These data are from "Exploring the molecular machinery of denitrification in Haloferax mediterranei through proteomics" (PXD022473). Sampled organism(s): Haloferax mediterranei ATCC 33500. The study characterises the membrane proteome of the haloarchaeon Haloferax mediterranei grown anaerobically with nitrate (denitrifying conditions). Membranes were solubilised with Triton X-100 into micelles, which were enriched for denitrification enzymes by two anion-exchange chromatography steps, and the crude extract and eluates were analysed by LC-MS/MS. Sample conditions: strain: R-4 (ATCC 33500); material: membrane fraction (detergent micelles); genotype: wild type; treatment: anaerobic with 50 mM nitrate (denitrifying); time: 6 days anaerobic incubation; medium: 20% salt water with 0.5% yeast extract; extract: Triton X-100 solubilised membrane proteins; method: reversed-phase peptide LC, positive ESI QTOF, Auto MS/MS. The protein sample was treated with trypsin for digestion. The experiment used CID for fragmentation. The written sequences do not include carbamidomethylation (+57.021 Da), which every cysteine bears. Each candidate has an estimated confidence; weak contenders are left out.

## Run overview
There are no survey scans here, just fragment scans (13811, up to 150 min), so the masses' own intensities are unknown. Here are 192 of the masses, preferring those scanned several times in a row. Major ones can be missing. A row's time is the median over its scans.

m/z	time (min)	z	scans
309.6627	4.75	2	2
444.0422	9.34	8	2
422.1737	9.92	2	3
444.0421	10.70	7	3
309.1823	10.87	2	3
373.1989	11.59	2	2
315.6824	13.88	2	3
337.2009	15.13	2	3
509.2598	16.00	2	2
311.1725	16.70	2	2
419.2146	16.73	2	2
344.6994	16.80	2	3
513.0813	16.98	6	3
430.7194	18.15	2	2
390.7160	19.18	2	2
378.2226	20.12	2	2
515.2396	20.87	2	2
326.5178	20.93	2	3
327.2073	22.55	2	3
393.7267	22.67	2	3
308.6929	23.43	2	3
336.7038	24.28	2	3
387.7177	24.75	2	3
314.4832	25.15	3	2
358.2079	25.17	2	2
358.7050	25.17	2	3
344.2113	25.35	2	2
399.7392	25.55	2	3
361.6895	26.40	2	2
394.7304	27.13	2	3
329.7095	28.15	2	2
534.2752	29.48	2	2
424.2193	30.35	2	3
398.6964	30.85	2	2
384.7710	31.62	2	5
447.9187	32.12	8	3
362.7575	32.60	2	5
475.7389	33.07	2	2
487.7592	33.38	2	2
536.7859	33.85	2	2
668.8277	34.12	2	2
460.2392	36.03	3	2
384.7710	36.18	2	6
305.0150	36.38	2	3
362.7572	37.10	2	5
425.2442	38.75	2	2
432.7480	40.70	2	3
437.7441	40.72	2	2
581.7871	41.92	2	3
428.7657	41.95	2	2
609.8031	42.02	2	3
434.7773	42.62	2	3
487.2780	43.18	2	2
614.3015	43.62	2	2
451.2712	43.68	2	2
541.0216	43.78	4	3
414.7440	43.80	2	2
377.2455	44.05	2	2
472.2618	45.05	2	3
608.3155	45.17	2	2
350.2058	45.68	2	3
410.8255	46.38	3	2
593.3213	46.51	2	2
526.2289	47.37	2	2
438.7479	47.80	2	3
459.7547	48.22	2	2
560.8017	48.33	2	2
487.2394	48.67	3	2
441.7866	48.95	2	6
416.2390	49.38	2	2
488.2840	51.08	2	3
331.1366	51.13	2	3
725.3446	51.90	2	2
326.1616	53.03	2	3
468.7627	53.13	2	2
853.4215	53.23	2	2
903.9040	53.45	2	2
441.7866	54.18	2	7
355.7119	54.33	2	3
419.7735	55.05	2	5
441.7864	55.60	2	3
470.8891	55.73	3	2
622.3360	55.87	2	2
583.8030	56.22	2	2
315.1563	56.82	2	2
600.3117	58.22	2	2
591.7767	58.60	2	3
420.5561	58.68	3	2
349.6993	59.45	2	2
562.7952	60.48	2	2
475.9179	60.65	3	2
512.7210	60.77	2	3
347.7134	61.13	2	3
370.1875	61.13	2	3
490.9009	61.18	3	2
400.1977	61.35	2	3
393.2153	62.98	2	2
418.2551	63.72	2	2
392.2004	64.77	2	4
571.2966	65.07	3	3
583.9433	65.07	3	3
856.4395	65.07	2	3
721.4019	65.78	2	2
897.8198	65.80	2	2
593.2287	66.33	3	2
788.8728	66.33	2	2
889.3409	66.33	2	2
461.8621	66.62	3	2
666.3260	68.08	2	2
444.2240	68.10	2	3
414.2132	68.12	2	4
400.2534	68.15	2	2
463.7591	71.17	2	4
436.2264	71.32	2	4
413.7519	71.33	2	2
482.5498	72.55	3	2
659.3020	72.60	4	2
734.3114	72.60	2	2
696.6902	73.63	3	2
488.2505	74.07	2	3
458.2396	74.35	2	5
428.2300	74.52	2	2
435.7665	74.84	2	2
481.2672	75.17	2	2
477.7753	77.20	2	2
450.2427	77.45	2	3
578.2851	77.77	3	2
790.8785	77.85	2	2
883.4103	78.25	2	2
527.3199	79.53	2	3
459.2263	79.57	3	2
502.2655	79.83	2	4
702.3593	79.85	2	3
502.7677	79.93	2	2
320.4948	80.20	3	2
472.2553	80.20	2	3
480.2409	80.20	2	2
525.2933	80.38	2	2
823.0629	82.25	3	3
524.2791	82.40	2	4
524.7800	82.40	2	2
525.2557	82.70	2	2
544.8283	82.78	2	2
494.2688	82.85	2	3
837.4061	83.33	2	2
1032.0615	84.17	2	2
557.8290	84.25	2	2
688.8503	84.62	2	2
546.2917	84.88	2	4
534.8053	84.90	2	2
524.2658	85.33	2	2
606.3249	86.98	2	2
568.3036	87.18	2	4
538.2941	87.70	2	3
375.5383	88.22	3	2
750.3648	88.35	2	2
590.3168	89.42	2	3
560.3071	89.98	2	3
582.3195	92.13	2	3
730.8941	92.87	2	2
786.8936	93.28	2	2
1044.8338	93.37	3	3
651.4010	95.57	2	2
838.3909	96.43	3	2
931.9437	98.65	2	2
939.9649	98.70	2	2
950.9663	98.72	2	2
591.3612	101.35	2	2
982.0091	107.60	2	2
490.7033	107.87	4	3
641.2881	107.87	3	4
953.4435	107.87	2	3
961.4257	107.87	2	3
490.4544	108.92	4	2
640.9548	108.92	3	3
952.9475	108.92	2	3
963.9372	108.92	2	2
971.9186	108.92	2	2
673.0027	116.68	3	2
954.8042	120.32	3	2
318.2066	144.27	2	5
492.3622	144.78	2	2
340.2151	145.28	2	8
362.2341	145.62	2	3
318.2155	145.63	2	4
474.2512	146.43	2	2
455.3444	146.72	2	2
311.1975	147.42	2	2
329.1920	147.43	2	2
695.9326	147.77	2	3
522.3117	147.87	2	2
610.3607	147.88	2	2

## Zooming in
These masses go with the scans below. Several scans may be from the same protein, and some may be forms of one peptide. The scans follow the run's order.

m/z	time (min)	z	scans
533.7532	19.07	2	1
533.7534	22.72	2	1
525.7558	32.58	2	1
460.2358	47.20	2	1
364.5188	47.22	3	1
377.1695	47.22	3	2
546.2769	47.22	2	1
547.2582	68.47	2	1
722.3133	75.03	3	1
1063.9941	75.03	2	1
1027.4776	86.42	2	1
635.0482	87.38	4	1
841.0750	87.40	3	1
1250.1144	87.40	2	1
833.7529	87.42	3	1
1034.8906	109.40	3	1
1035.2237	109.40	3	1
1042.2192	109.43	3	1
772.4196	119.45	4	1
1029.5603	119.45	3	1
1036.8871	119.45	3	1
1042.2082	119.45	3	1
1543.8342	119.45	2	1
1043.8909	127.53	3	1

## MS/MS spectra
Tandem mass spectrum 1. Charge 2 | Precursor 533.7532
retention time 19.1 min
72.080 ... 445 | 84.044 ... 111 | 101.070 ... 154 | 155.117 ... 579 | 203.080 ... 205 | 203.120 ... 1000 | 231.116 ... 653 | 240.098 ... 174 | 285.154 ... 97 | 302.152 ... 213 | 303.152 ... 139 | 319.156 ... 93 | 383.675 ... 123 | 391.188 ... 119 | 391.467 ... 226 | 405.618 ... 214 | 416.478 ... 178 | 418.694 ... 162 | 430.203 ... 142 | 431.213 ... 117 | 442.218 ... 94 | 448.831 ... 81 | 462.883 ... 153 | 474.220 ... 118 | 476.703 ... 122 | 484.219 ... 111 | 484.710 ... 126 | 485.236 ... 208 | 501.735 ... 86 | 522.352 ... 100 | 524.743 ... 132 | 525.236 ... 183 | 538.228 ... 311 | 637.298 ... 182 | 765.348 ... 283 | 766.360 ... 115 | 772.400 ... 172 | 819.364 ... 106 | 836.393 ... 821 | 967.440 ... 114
Peak identities: y3 at 391.188; y4 at 538.228; y5 at 637.298; y5++ at 319.156; y6 at 765.348; y7 at 836.393; y7++ at 418.694; y8 at 967.440; y8++ at 484.219; b2 at 231.116; b3 at 302.152; y7-NH3 at 819.364; a2 at 203.120; precursor-H2O++ at 524.743; precursor-NH3++ at 525.236; imm. V at 72.080; imm. E-H2O at 84.044; imm. Q at 101.070
Potential peptides:
1. VMAQVM[Oxidation]SER (confidence 0.99)
From: ABC-type branched-chain amino acid transport systems, substrate-binding protein (livJ, I3R8C2)

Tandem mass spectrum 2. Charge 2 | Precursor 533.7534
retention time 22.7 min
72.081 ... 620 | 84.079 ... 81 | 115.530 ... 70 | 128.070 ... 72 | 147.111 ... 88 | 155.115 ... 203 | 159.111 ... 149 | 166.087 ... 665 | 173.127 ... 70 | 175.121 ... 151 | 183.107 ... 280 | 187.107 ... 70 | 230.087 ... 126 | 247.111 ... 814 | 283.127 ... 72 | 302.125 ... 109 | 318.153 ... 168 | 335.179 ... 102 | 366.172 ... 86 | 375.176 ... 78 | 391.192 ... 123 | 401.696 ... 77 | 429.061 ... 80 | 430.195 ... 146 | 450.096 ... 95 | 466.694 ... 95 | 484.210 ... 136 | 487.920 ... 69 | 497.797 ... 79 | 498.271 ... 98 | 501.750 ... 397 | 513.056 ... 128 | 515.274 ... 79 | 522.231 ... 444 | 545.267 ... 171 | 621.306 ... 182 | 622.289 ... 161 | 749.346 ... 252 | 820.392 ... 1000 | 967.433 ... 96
Peak identities: y1 at 175.121; y3 at 391.192; y4 at 522.231; y5 at 621.306; y6 at 749.346; y7 at 820.392; y8 at 967.433; b2 at 247.111; b3 at 318.153; b5 at 545.267; y6-H2O++ at 366.172; y7-H2O++ at 401.696; imm. V at 72.081
Potential peptides:
1. VM[Oxidation]AQVMSER (confidence 0.99)
From: ABC-type branched-chain amino acid transport systems, substrate-binding protein (livJ, I3R8C2)

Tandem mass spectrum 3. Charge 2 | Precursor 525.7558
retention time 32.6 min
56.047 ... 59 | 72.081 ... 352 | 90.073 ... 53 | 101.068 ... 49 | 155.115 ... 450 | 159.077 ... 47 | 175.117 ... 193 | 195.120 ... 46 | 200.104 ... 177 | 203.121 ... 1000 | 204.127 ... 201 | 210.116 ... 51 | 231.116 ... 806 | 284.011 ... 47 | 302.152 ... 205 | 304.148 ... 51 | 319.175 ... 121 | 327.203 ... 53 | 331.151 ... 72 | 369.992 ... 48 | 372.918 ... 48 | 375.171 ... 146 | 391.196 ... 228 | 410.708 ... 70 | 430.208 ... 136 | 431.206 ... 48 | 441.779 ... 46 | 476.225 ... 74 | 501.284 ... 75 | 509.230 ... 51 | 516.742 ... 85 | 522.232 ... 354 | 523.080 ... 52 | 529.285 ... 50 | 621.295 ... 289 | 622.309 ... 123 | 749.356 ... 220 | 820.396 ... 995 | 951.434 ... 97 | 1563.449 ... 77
Compared with scan 1, the neutral mass is about 15.99 Da lighter. Recurring here: that scan's b2, b3 and y3. Shifted by that mass: scan 1's y4 to 522.232, y5 to 621.295, y6 to 749.356, y7 to 820.396, y8 to 951.434.
Peak identities: y1 at 175.117; y3 at 391.196; y4 at 522.232; y5 at 621.295; y6 at 749.356; y7 at 820.396; y7++ at 410.708; y8 at 951.434; y8++ at 476.225; b2 at 231.116; b3 at 302.152; b4 at 430.208; b5 at 529.285; a2 at 203.121; a5 at 501.284; precursor-H2O++ at 516.742; AQ internal at 200.104; imm. V at 72.081; a2 iso1 at 204.127
Potential peptides:
1. VMAQVMSER (confidence 0.99)
From: ABC-type branched-chain amino acid transport systems, substrate-binding protein (livJ, I3R8C2)

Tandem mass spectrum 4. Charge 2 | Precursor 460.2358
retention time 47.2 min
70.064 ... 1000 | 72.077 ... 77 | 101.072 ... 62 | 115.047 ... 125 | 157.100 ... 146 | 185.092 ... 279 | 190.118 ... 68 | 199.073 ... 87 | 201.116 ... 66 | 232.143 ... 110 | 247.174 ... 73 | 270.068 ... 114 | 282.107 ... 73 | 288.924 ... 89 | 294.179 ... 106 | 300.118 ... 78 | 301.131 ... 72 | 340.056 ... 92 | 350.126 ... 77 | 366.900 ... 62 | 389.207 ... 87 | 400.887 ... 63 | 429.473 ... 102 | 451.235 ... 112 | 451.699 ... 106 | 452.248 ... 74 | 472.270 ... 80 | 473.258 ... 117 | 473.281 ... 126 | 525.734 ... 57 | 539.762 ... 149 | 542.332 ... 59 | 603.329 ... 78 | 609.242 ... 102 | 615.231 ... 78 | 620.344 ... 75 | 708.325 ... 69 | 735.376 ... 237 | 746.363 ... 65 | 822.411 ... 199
Peak identities: y2 at 232.143; y4 at 473.281; y5 at 620.344; y6 at 735.376; y7 at 822.411; b2 at 185.092; b3 at 300.118; y5-NH3 at 603.329; b3-H2O at 282.107; a2 at 157.100; precursor-H2O++ at 451.235; imm. P at 70.064; imm. Q at 101.072
Potential peptides:
1. PSDFLQGR (confidence 0.99)
From: ABC-type branched-chain amino acid transport systems, substrate-binding protein (livJ, I3R8C2)

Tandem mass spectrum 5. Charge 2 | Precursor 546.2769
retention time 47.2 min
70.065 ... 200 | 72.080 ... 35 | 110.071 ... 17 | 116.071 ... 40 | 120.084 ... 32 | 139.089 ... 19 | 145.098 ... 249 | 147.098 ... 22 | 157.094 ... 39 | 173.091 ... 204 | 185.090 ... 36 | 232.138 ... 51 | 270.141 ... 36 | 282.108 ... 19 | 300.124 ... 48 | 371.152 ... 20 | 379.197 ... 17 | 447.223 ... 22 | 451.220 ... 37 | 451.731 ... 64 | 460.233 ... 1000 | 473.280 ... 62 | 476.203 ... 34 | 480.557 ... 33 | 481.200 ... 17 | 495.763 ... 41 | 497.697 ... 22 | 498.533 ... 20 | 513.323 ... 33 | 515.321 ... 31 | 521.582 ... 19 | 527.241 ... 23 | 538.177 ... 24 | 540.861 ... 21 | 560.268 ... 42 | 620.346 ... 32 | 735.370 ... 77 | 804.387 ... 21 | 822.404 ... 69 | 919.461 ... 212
Against scan 4, the neutral mass is about 172.08 Da heavier. The peaks in common include that scan's y2, y4, y5, y6 and y7.
Peak identities: y2 at 232.138; y4 at 473.280; y5 at 620.346; y6 at 735.370; y7 at 822.404; y8 at 919.461; y8++ at 460.233; b2 at 173.091; b3 at 270.141; y7-H2O at 804.387; y8-H2O++ at 451.220; a2 at 145.098; PS-CO internal at 157.094; PS internal at 185.090; APSD internal at 371.152; PSDFL internal at 560.268; imm. P at 70.065
Potential peptides:
1. TAPSDFLQGR (confidence 0.99)
From: ABC-type branched-chain amino acid transport systems, substrate-binding protein (livJ, I3R8C2)

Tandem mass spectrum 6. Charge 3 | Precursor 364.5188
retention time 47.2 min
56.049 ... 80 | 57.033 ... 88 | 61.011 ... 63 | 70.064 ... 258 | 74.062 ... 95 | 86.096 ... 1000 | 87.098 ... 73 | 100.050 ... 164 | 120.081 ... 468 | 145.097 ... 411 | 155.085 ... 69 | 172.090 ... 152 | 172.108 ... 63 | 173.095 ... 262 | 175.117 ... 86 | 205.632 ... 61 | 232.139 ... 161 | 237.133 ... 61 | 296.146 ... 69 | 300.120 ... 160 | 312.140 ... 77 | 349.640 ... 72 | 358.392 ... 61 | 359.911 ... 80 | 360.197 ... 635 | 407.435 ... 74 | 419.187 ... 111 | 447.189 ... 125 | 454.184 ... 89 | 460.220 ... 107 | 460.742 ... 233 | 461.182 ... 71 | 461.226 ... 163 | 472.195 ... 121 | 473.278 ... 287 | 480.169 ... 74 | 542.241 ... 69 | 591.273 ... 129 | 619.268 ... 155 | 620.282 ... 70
Same neutral mass as scan 5, at another charge and at about the same time. Shared peaks include that scan's b2, y2 and y4.
Peak identities: y1 at 175.117; y2 at 232.139; y3 at 360.197; y4 at 473.278; b2 at 173.095; b5 at 472.195; b6 at 619.268; y3-NH3++ at 172.090; b5-H2O at 454.184; a2 at 145.097; a6 at 591.273; imm. P at 70.064; imm. L/I at 86.096; imm. F at 120.081
Potential peptides:
1. TAPSDFLQGR (confidence 0.99)
From: ABC-type branched-chain amino acid transport systems, substrate-binding protein (livJ, I3R8C2)

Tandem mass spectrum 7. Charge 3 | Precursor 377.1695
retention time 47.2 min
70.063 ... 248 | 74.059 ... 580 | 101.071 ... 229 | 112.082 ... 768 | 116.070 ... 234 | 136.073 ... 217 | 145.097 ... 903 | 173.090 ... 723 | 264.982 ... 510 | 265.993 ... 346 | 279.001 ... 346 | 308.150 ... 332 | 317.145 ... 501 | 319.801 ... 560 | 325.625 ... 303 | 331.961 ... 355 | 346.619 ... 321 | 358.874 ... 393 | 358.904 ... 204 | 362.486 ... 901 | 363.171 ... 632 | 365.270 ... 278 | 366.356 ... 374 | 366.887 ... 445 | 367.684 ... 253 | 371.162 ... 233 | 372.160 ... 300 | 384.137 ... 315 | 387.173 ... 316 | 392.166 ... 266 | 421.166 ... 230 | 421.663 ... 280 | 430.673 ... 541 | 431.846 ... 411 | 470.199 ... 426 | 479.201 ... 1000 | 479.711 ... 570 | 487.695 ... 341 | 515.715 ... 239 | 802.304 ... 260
Peak identities: none
Potential peptides: unassigned

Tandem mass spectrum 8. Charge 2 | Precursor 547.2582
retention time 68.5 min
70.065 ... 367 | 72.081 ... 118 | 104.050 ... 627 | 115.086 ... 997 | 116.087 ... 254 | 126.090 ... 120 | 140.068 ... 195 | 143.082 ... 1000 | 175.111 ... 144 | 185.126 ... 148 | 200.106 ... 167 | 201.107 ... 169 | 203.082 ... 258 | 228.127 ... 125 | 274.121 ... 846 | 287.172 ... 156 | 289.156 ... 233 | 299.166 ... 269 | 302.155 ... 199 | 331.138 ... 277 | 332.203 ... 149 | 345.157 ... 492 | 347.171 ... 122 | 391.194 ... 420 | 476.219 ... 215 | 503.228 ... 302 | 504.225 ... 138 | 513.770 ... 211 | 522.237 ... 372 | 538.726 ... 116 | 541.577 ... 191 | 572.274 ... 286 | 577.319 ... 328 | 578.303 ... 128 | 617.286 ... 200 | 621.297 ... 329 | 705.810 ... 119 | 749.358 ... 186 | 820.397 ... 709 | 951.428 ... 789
Against scan 3, the neutral mass is about 43.00 Da heavier. The peaks in common include scan 3's y3, y4, y5, y6, y7, y8 and y8++. Shifted by that mass: scan 3's b2 to 274.121, b3 to 345.157.
Peak identities: y3 at 391.194; y4 at 522.237; y5 at 621.297; y6 at 749.358; y7 at 820.397; y8 at 951.428; y8++ at 476.219; b1 at 143.082; b2 at 274.121; b3 at 345.157; y4-H2O at 504.225; y5-H2O++ at 302.155; a1 at 115.086; imm. V at 72.081; a1 iso1 at 116.087
Potential peptides:
1. [Carbamyl]-VMAQVMSER (confidence 0.90)
From: ABC-type branched-chain amino acid transport systems, substrate-binding protein (livJ, I3R8C2)

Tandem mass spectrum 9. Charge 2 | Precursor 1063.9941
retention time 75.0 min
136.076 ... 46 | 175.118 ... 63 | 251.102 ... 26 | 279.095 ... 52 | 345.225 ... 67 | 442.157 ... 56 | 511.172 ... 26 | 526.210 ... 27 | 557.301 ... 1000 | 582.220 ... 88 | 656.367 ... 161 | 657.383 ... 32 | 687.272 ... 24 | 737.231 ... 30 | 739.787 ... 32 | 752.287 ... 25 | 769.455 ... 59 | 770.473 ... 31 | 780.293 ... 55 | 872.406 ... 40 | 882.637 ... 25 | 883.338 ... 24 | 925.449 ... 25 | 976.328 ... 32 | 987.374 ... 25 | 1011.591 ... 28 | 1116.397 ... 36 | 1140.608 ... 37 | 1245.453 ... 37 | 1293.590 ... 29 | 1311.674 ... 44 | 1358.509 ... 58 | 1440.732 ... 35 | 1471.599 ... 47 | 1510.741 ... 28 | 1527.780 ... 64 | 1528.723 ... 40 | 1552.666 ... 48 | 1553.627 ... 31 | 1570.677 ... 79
Peak identities: y1 at 175.118; y3 at 345.225; y5 at 557.301; y6 at 656.367; y7 at 769.455; y9 at 1011.591; y10 at 1140.608; y12 at 1311.674; y13 at 1440.732; y14 at 1527.780; b2 at 279.095; b3 at 442.157; b6 at 687.272; b9 at 987.374; b10 at 1116.397; b11 at 1245.453; b13 at 1471.599; b14 at 1570.677; y14-NH3 at 1510.741; b4-H2O at 511.172; b5-H2O at 582.220; b14-H2O at 1552.666; a2 at 251.102; imm. Y at 136.076
Potential peptides:
1. DYYSASEGNEEILVPDGLR (confidence 0.99)
From: ABC-type branched-chain amino acid transport systems, substrate-binding protein (livJ, I3R8C2)

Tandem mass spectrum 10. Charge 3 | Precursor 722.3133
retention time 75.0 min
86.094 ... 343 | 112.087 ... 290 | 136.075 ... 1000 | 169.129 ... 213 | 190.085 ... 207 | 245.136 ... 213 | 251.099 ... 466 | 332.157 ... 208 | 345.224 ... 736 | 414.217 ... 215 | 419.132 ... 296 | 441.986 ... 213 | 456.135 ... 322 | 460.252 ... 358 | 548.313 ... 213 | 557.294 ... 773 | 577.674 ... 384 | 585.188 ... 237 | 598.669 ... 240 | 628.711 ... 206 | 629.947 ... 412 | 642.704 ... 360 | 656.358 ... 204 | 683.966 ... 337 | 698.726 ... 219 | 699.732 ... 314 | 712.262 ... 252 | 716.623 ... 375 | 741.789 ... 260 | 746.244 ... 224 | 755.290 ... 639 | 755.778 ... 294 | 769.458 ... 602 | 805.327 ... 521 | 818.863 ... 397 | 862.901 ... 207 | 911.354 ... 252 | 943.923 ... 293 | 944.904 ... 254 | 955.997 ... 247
Peak identities: y3 at 345.224; y4 at 460.252; y5 at 557.294; y7 at 769.458; y12++ at 656.358; y15++ at 818.863; y17++ at 943.923; a2 at 251.099; imm. L/I at 86.094; imm. R-NH3 at 112.087; imm. Y at 136.075
Potential peptides:
1. DYYSASEGNEEILVPDGLR and a calcium ion in place of two protons (+37.947 Da), position not fixed by the fragments (confidence 0.40)
From: ABC-type branched-chain amino acid transport systems, substrate-binding protein (livJ, I3R8C2), if the peptide is right

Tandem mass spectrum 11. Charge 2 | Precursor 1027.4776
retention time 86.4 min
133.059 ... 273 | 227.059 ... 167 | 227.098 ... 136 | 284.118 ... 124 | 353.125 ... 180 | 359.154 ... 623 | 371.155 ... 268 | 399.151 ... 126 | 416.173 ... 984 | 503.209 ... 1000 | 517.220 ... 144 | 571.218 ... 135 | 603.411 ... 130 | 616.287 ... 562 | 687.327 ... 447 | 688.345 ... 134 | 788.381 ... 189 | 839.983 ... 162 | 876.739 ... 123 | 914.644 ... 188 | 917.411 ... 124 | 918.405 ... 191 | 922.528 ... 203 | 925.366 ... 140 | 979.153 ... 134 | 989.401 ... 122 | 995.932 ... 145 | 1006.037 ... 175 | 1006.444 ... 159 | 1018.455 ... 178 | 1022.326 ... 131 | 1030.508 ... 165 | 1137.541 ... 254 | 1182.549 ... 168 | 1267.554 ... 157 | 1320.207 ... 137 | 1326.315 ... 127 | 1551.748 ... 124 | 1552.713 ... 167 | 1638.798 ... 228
Peak identities: y1 at 133.059; y3 at 359.154; y4 at 416.173; y5 at 503.209; y6 at 616.287; y7 at 687.327; y8 at 788.381; y9 at 917.411; y10 at 1030.508; b11 at 1137.541; b15 at 1551.748; b16 at 1638.798; y4-NH3 at 399.151; b10-H2O at 1006.444; SGPE internal at 371.155
Potential peptides:
1. NIGESSYSSVIETALSGPEN (confidence 0.90)
From: ABC-type branched-chain amino acid transport systems, substrate-binding protein (livJ, I3R8C2)

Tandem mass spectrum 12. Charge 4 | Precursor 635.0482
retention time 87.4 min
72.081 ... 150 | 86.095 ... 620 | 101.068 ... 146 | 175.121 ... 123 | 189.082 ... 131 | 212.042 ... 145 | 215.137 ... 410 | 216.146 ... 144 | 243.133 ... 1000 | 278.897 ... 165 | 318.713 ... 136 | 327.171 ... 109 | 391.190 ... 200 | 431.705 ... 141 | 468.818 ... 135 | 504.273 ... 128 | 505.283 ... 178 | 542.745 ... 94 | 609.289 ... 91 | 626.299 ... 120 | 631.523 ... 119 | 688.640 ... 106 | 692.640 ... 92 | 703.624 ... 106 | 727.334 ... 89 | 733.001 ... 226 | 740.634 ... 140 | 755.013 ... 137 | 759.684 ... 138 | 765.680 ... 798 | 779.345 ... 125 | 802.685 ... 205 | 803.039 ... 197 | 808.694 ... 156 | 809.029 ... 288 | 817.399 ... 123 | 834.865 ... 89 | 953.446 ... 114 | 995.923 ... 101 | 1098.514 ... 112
Peak identities: y1 at 175.121; y3 at 391.190; y4 at 504.273; y7 at 817.399; y19++ at 1098.514; b2 at 243.133; y17-NH3++ at 995.923; a2 at 215.137; imm. V at 72.081; imm. L/I at 86.095
Potential peptides:
1. LEVSTVSTLFVNNDYGQQLSER with a calcium ion in place of two protons (+37.947 Da); the site is not settled (confidence 0.40)
From: ABC-type branched-chain amino acid transport systems, substrate-binding protein (livJ, I3R8C2), if the peptide is right

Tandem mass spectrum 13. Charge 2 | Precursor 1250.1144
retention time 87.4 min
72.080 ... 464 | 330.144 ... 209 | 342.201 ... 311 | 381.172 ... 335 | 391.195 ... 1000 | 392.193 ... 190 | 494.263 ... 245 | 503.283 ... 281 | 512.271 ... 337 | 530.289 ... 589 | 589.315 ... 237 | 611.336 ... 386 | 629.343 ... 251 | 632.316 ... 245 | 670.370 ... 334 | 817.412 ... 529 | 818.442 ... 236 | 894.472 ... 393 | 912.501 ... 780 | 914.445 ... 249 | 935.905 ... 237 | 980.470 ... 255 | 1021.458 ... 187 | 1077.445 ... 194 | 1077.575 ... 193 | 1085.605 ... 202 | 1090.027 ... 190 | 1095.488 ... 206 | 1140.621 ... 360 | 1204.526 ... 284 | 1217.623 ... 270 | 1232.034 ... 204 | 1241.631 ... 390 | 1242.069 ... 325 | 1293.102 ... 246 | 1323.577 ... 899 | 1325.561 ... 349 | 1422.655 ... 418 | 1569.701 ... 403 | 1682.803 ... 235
Peak identities: y3 at 391.195; y7 at 817.412; y8 at 980.470; y9 at 1095.488; y11 at 1323.577; y12 at 1422.655; y13 at 1569.701; b3 at 342.201; b5 at 530.289; b6 at 629.343; b10 at 1077.575; b15 at 1682.803; b5-H2O at 512.271; b6-H2O at 611.336; b9-H2O at 912.501; precursor-NH3++ at 1241.631; imm. V at 72.080
Potential peptides:
1. LEVSTVSTLFVNNDYGQQLSER (confidence 0.90)
From: ABC-type branched-chain amino acid transport systems, substrate-binding protein (livJ, I3R8C2)

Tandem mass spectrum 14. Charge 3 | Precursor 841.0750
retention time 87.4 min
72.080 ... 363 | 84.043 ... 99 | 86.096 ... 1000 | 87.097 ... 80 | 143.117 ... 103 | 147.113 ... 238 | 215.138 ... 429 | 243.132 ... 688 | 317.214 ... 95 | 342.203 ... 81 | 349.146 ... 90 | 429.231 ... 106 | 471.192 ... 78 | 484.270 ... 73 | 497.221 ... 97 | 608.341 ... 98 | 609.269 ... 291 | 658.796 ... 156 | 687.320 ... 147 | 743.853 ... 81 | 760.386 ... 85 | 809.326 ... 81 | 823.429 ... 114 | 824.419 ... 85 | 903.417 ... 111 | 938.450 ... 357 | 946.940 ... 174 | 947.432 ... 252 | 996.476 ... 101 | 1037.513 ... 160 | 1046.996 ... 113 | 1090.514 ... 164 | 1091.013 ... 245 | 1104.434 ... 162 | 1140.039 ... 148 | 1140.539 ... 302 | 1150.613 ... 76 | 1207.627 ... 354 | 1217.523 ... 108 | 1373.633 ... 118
Peak identities: y6 at 760.386; y15++ at 903.417; y16++ at 946.940; y17++ at 996.476; y18++ at 1046.996; y19++ at 1090.514; y20++ at 1140.039; b2 at 243.132; b3 at 342.203; b4 at 429.231; a2 at 215.138; YGQ internal at 349.146; imm. V at 72.080; imm. E-H2O at 84.043; imm. L/I at 86.096; y19++ iso1 at 1091.013; y20++ iso1 at 1140.539
Potential peptides:
1. LEVSTVSTLFVNNDYGQQLSER and a sodium ion in place of a proton (+21.982 Da), position not fixed by the fragments (confidence 0.40)
From: ABC-type branched-chain amino acid transport systems, substrate-binding protein (livJ, I3R8C2), if the peptide is right

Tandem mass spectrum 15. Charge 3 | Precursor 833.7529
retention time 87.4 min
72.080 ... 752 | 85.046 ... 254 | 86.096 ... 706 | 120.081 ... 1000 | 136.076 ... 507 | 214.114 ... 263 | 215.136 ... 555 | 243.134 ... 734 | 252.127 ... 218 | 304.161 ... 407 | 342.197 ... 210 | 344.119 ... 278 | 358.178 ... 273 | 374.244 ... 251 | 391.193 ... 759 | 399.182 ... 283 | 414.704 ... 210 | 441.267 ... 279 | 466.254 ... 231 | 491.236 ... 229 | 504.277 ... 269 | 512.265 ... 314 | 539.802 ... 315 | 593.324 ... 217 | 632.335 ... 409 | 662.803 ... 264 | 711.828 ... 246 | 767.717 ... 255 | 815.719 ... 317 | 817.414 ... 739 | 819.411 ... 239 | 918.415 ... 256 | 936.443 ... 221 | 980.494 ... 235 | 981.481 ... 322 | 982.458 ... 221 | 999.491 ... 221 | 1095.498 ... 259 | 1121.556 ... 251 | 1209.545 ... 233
The same neutral mass as scan 13, in a different charge state and at about the same time. The peaks in common include that scan's b3, y3 and y9.
Peak identities: y2 at 304.161; y3 at 391.193; y4 at 504.277; y5 at 632.335; y9 at 1095.498; y10 at 1209.545; y12++ at 711.828; b2 at 243.134; b3 at 342.197; b5-H2O at 512.265; a2 at 215.136; NND internal at 344.119; imm. V at 72.080; imm. L/I at 86.096; imm. F at 120.081; imm. Y at 136.076
Potential peptides:
1. LEVSTVSTLFVNNDYGQQLSER (confidence 0.90)
From: ABC-type branched-chain amino acid transport systems, substrate-binding protein (livJ, I3R8C2)

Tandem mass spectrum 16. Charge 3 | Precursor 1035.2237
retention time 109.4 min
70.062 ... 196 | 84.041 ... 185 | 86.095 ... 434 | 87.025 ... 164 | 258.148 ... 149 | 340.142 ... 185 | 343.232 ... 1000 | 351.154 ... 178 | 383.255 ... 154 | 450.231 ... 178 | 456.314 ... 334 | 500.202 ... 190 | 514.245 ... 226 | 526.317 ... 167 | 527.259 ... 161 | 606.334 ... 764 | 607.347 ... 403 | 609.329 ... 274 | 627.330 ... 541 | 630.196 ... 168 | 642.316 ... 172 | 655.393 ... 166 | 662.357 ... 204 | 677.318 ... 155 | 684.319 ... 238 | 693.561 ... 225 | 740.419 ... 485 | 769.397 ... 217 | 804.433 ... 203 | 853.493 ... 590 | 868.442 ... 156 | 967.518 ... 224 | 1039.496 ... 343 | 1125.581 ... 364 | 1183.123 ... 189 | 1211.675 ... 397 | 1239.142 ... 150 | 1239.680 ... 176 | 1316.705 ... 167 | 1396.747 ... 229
Peak identities: y3 at 343.232; y4 at 456.314; y11 at 1211.675; y11++ at 606.334; y13 at 1396.747; y22++ at 1125.581; b5 at 514.245; b6 at 627.330; b7 at 740.419; b8 at 853.493; b3-H2O at 340.142; imm. L/I at 86.095
Potential peptides:
1. ELDVGILLPETGDLAAVGQPM[Oxidation]IQAAQIPVK as its M+1 isotope (confidence 0.90)
From: ABC-type branched-chain amino acid transport systems, substrate-binding protein (livJ, I3R8C2)

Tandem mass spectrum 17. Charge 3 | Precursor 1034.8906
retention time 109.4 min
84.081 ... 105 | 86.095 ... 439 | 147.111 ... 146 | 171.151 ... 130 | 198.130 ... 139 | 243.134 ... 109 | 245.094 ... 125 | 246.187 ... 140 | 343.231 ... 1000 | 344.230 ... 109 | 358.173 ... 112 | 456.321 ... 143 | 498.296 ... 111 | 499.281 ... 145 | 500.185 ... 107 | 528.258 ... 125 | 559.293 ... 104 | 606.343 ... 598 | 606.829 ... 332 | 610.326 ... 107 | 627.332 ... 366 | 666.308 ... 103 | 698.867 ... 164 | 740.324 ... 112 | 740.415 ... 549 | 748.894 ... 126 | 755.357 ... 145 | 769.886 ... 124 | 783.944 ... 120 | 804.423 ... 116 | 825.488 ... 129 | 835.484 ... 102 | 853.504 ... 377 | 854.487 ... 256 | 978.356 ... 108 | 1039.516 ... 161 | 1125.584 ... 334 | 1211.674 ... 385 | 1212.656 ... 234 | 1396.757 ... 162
Peak identities: y1 at 147.111; y3 at 343.231; y4 at 456.321; y11 at 1211.674; y11++ at 606.343; y13 at 1396.757; y15++ at 783.944; y22++ at 1125.584; b2 at 243.134; b6 at 627.332; b7 at 740.415; b8 at 853.504; b8-H2O at 835.484; PM[Oxidation] internal at 245.094; imm. K-NH3 at 84.081; imm. L/I at 86.095
Potential peptides:
1. ELDVGILLPETGDLAAVGQPM[Oxidation]IQAAQIPVK (confidence 0.90)
From: ABC-type branched-chain amino acid transport systems, substrate-binding protein (livJ, I3R8C2)

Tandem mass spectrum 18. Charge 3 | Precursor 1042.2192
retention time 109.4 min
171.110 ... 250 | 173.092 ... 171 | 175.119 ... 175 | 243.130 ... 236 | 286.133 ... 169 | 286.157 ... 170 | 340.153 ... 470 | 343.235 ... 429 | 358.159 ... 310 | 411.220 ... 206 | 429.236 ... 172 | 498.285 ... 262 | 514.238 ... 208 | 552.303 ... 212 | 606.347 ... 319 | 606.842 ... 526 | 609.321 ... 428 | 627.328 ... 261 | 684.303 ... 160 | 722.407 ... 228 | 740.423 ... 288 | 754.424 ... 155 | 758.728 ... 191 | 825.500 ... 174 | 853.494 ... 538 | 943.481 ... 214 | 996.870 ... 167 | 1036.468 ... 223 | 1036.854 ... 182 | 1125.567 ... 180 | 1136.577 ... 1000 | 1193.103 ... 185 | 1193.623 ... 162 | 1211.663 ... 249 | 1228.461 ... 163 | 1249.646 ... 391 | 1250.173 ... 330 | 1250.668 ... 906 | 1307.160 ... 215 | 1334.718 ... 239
Peak identities: y3 at 343.235; y11 at 1211.663; y11++ at 606.347; y22++ at 1136.577; y23++ at 1193.103; y24++ at 1249.646; y26++ at 1334.718; b2 at 243.130; b3 at 358.159; b5 at 514.238; b6 at 627.328; b7 at 740.423; b8 at 853.494; b3-H2O at 340.153; b6-H2O at 609.321; b7-H2O at 722.407; a8 at 825.500; GI internal at 171.110
Potential peptides:
1. ELDVGILLPETGDLAAVGQPM[Oxidation]IQAAQIPVK + a sodium ion in place of a proton (+21.982 Da) (site open) (confidence 0.40)
From: ABC-type branched-chain amino acid transport systems, substrate-binding protein (livJ, I3R8C2), if the peptide is right

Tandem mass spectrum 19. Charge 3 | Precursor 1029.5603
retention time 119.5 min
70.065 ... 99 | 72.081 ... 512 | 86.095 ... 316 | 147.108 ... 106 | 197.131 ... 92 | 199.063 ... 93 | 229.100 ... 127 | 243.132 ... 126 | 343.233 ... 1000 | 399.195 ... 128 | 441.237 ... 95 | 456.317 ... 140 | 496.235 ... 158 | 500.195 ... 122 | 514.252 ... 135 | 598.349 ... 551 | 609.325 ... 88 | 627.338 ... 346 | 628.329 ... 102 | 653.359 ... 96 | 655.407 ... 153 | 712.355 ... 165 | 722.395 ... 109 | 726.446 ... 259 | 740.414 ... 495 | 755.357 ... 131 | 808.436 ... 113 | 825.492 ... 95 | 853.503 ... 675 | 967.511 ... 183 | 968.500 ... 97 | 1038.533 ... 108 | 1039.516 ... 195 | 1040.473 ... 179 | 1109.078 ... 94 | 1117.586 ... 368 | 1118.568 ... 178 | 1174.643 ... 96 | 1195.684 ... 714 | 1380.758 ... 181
Against scan 17, the neutral mass is about 15.99 Da lighter. Shared peaks include that scan's b2, b6, b7, b8, y3 and y4. Shifted by that mass, divided by the ion's charge: scan 17's y11 to 1195.684, y11++ to 598.349, y13 to 1380.758, y22++ to 1117.586.
Peak identities: y3 at 343.233; y4 at 456.317; y6 at 655.407; y7 at 726.446; y11 at 1195.684; y11++ at 598.349; y13 at 1380.758; y22++ at 1117.586; b2 at 243.132; b5 at 514.252; b6 at 627.338; b7 at 740.414; b8 at 853.503; y22-NH3++ at 1109.078; b5-H2O at 496.235; b6-H2O at 609.325; b7-H2O at 722.395; PM internal at 229.100; QAAQ internal at 399.195; PETGD internal at 500.195; imm. P at 70.065; imm. V at 72.081; imm. L/I at 86.095
Potential peptides:
1. ELDVGILLPETGDLAAVGQPMIQAAQIPVK (confidence 0.90)
From: ABC-type branched-chain amino acid transport systems, substrate-binding protein (livJ, I3R8C2)

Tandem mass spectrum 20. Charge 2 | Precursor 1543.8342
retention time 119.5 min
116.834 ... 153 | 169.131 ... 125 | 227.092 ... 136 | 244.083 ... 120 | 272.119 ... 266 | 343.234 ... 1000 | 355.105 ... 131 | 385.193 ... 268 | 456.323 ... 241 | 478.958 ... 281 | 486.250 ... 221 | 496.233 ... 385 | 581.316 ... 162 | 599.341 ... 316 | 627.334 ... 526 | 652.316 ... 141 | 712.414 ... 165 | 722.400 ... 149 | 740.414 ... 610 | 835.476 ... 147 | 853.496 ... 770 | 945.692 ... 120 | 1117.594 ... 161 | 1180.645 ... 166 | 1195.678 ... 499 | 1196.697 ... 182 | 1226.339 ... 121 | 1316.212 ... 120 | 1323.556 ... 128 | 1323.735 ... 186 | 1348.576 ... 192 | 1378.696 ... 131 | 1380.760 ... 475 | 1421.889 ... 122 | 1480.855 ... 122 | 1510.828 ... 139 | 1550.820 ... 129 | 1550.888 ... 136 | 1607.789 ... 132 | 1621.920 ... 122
The same neutral mass as scan 19, in a different charge state and at about the same time. The peaks in common include scan 19's b6, b7, b8, y3, y4, y11, y13 and y22++.
Peak identities: y3 at 343.234; y4 at 456.323; y11 at 1195.678; y12 at 1323.735; y13 at 1380.760; y15 at 1550.888; y16 at 1621.920; y22++ at 1117.594; b6 at 627.334; b7 at 740.414; b8 at 853.496; b11 at 1180.645; b5-H2O at 496.233; b7-H2O at 722.400; a6 at 599.341
Potential peptides:
1. ELDVGILLPETGDLAAVGQPMIQAAQIPVK (confidence 0.90)
From: ABC-type branched-chain amino acid transport systems, substrate-binding protein (livJ, I3R8C2)

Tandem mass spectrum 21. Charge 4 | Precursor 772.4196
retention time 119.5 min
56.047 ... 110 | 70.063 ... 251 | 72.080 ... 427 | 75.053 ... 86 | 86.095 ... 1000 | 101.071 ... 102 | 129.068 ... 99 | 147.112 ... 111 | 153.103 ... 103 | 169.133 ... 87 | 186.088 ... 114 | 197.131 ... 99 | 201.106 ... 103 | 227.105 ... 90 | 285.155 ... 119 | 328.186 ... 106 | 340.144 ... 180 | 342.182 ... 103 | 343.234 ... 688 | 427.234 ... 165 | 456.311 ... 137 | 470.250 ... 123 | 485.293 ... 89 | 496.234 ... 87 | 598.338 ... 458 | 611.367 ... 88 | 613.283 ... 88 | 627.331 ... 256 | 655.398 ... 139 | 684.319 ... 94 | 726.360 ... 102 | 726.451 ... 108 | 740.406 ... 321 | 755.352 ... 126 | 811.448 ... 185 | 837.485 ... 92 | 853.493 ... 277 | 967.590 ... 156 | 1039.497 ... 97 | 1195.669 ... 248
Same neutral mass as scan 20, in a different charge state and at about the same time. The peaks in common include scan 20's b6, b7, b8, y3, y4 and y11.
Peak identities: y1 at 147.112; y3 at 343.234; y4 at 456.311; y6 at 655.398; y7 at 726.451; y9 at 967.590; y11 at 1195.669; y11++ at 598.338; y16++ at 811.448; b6 at 627.331; b7 at 740.406; b8 at 853.493; y8-NH3 at 837.485; b3-H2O at 340.144; b5-H2O at 496.234; PMI internal at 342.182; imm. P at 70.063; imm. V at 72.080; imm. L/I at 86.095; imm. Q at 101.071
Potential peptides:
1. ELDVGILLPETGDLAAVGQPMIQAAQIPVK (confidence 0.90)
From: ABC-type branched-chain amino acid transport systems, substrate-binding protein (livJ, I3R8C2)

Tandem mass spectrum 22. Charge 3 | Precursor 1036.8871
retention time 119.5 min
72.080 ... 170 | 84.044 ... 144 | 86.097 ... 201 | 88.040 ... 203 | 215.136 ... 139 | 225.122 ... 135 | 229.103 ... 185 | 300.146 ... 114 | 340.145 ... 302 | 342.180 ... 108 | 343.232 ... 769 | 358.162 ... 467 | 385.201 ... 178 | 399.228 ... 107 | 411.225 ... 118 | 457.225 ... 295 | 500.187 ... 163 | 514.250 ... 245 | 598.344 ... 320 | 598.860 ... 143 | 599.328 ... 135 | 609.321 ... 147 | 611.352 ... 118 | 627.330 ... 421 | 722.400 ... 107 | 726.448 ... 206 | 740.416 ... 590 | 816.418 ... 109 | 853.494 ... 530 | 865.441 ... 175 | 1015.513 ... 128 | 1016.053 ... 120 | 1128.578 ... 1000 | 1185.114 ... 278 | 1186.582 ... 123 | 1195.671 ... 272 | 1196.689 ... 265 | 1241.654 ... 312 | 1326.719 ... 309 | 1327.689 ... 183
Peak identities: y3 at 343.232; y7 at 726.448; y11 at 1195.671; y11++ at 598.344; y20++ at 1015.513; y22++ at 1128.578; y23++ at 1185.114; y24++ at 1241.654; y26++ at 1326.719; b3 at 358.162; b4 at 457.225; b5 at 514.250; b6 at 627.330; b7 at 740.416; b8 at 853.494; b2-H2O at 225.122; b3-H2O at 340.145; b6-H2O at 609.321; b7-H2O at 722.400; a2 at 215.136; PMI internal at 342.180; imm. V at 72.080; imm. E-H2O at 84.044; imm. L/I at 86.097; imm. D at 88.040
Potential peptides:
1. ELDVGILLPETGDLAAVGQPMIQAAQIPVK plus a sodium ion in place of a proton (+21.982 Da), site not determined (confidence 0.40)
From: ABC-type branched-chain amino acid transport systems, substrate-binding protein (livJ, I3R8C2), if the peptide is right

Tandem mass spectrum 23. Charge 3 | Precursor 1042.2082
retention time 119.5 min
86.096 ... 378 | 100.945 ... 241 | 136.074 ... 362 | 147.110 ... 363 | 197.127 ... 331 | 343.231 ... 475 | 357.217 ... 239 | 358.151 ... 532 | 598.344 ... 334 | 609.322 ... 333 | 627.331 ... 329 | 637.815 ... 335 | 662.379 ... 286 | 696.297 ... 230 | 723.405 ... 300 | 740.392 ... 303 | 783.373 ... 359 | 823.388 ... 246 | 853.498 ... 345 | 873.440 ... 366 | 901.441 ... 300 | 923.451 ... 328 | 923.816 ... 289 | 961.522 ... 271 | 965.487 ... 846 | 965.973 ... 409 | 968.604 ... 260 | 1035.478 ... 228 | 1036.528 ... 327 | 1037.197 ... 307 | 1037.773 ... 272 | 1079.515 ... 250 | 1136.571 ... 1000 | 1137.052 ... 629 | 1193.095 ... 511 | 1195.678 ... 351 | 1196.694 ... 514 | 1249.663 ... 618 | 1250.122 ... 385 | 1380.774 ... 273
Peak identities: y1 at 147.110; y3 at 343.231; y11 at 1195.678; y11++ at 598.344; y12++ at 662.379; y13 at 1380.774; y22++ at 1136.571; y23++ at 1193.095; y24++ at 1249.663; b6 at 627.331; b8 at 853.498; y21-NH3++ at 1079.515; b6-H2O at 609.322; precursor-NH3+++ at 1036.528; PV internal at 197.127; imm. L/I at 86.096
Potential peptides:
1. ELDVGILLPETGDLAAVGQPMIQAAQIPVK + a calcium ion in place of two protons (+37.947 Da) (site open) (confidence 0.40)
From: ABC-type branched-chain amino acid transport systems, substrate-binding protein (livJ, I3R8C2), if the peptide is right

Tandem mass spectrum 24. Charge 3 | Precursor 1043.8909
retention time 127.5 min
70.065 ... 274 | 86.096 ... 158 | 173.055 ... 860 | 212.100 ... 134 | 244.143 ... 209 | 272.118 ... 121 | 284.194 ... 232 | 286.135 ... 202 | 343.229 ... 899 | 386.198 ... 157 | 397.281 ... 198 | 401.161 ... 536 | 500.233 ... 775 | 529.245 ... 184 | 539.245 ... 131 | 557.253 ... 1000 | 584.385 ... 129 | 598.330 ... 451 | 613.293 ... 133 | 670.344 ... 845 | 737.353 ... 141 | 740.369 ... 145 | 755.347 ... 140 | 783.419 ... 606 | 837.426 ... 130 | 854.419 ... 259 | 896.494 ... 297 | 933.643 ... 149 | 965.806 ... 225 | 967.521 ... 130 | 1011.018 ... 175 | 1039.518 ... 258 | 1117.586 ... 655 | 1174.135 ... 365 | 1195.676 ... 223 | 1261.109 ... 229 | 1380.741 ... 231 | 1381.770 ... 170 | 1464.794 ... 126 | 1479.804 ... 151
Peak identities: y3 at 343.229; y5 at 584.385; y11 at 1195.676; y13 at 1380.741; y14 at 1479.804; y22++ at 1117.586; y23++ at 1174.135; b1 at 173.055; b2 at 286.135; b3 at 401.161; b4 at 500.233; b5 at 557.253; b6 at 670.344; b7 at 783.419; b8 at 896.494; b5-H2O at 539.245; GIL internal at 284.194; GILL internal at 397.281; imm. P at 70.065; imm. L/I at 86.096
Potential peptides:
1. [Carbamyl]-ELDVGILLPETGDLAAVGQPMIQAAQIPVK (confidence 0.40)
From: ABC-type branched-chain amino acid transport systems, substrate-binding protein (livJ, I3R8C2), if the peptide is right

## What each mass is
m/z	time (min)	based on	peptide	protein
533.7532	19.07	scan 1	VMAQVM[Oxidation]SER	livJ
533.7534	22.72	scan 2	VM[Oxidation]AQVMSER	livJ
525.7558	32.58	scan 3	VMAQVMSER	livJ
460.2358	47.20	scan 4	PSDFLQGR	livJ
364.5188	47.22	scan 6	TAPSDFLQGR	livJ
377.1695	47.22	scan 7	unknown	-
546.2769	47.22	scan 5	TAPSDFLQGR	livJ
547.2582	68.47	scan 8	[Carbamyl]-VMAQVMSER	livJ
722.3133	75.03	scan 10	DYYSASEGNEEILVPDGLR with a calcium ion in place of two protons (+37.947 Da); the site is not settled (only a guess)	livJ, if the peptide is right
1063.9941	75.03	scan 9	DYYSASEGNEEILVPDGLR	livJ
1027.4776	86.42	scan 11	NIGESSYSSVIETALSGPEN	livJ
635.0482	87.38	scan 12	LEVSTVSTLFVNNDYGQQLSER plus a calcium ion in place of two protons (+37.947 Da), site not determined (only a guess)	livJ, if the peptide is right
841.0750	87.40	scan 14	LEVSTVSTLFVNNDYGQQLSER with a sodium ion in place of a proton (+21.982 Da) (unlocalised) (only a guess)	livJ, if the peptide is right
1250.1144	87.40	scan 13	LEVSTVSTLFVNNDYGQQLSER	livJ
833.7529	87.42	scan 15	LEVSTVSTLFVNNDYGQQLSER	livJ
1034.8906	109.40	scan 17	ELDVGILLPETGDLAAVGQPM[Oxidation]IQAAQIPVK	livJ
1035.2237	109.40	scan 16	ELDVGILLPETGDLAAVGQPM[Oxidation]IQAAQIPVK as its M+1 isotope	livJ
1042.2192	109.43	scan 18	ELDVGILLPETGDLAAVGQPM[Oxidation]IQAAQIPVK with a sodium ion in place of a proton (+21.982 Da); the site is not settled (only a guess)	livJ, if the peptide is right
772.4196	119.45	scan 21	ELDVGILLPETGDLAAVGQPMIQAAQIPVK	livJ
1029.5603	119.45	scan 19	ELDVGILLPETGDLAAVGQPMIQAAQIPVK	livJ
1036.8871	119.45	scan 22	ELDVGILLPETGDLAAVGQPMIQAAQIPVK + a sodium ion in place of a proton (+21.982 Da) (site open) (only a guess)	livJ, if the peptide is right
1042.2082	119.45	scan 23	ELDVGILLPETGDLAAVGQPMIQAAQIPVK + a calcium ion in place of two protons (+37.947 Da) (site open) (only a guess)	livJ, if the peptide is right
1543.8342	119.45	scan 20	ELDVGILLPETGDLAAVGQPMIQAAQIPVK	livJ
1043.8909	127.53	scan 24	[Carbamyl]-ELDVGILLPETGDLAAVGQPMIQAAQIPVK (only a guess)	livJ, if the peptide is right

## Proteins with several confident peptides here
- Scans 1, 2, 3, 4, 5, 6, 8, 9, 11, 13, 15, 16, 17, 19, 20 and 21: 7 peptides of ABC-type branched-chain amino acid transport systems, substrate-binding protein (livJ, I3R8C2). These scans cover residues 58-76, 244-273, 360-400 and 420-439 of its 439 residues. Scans 10, 12, 14, 18, 22, 23 and 24 may belong here too.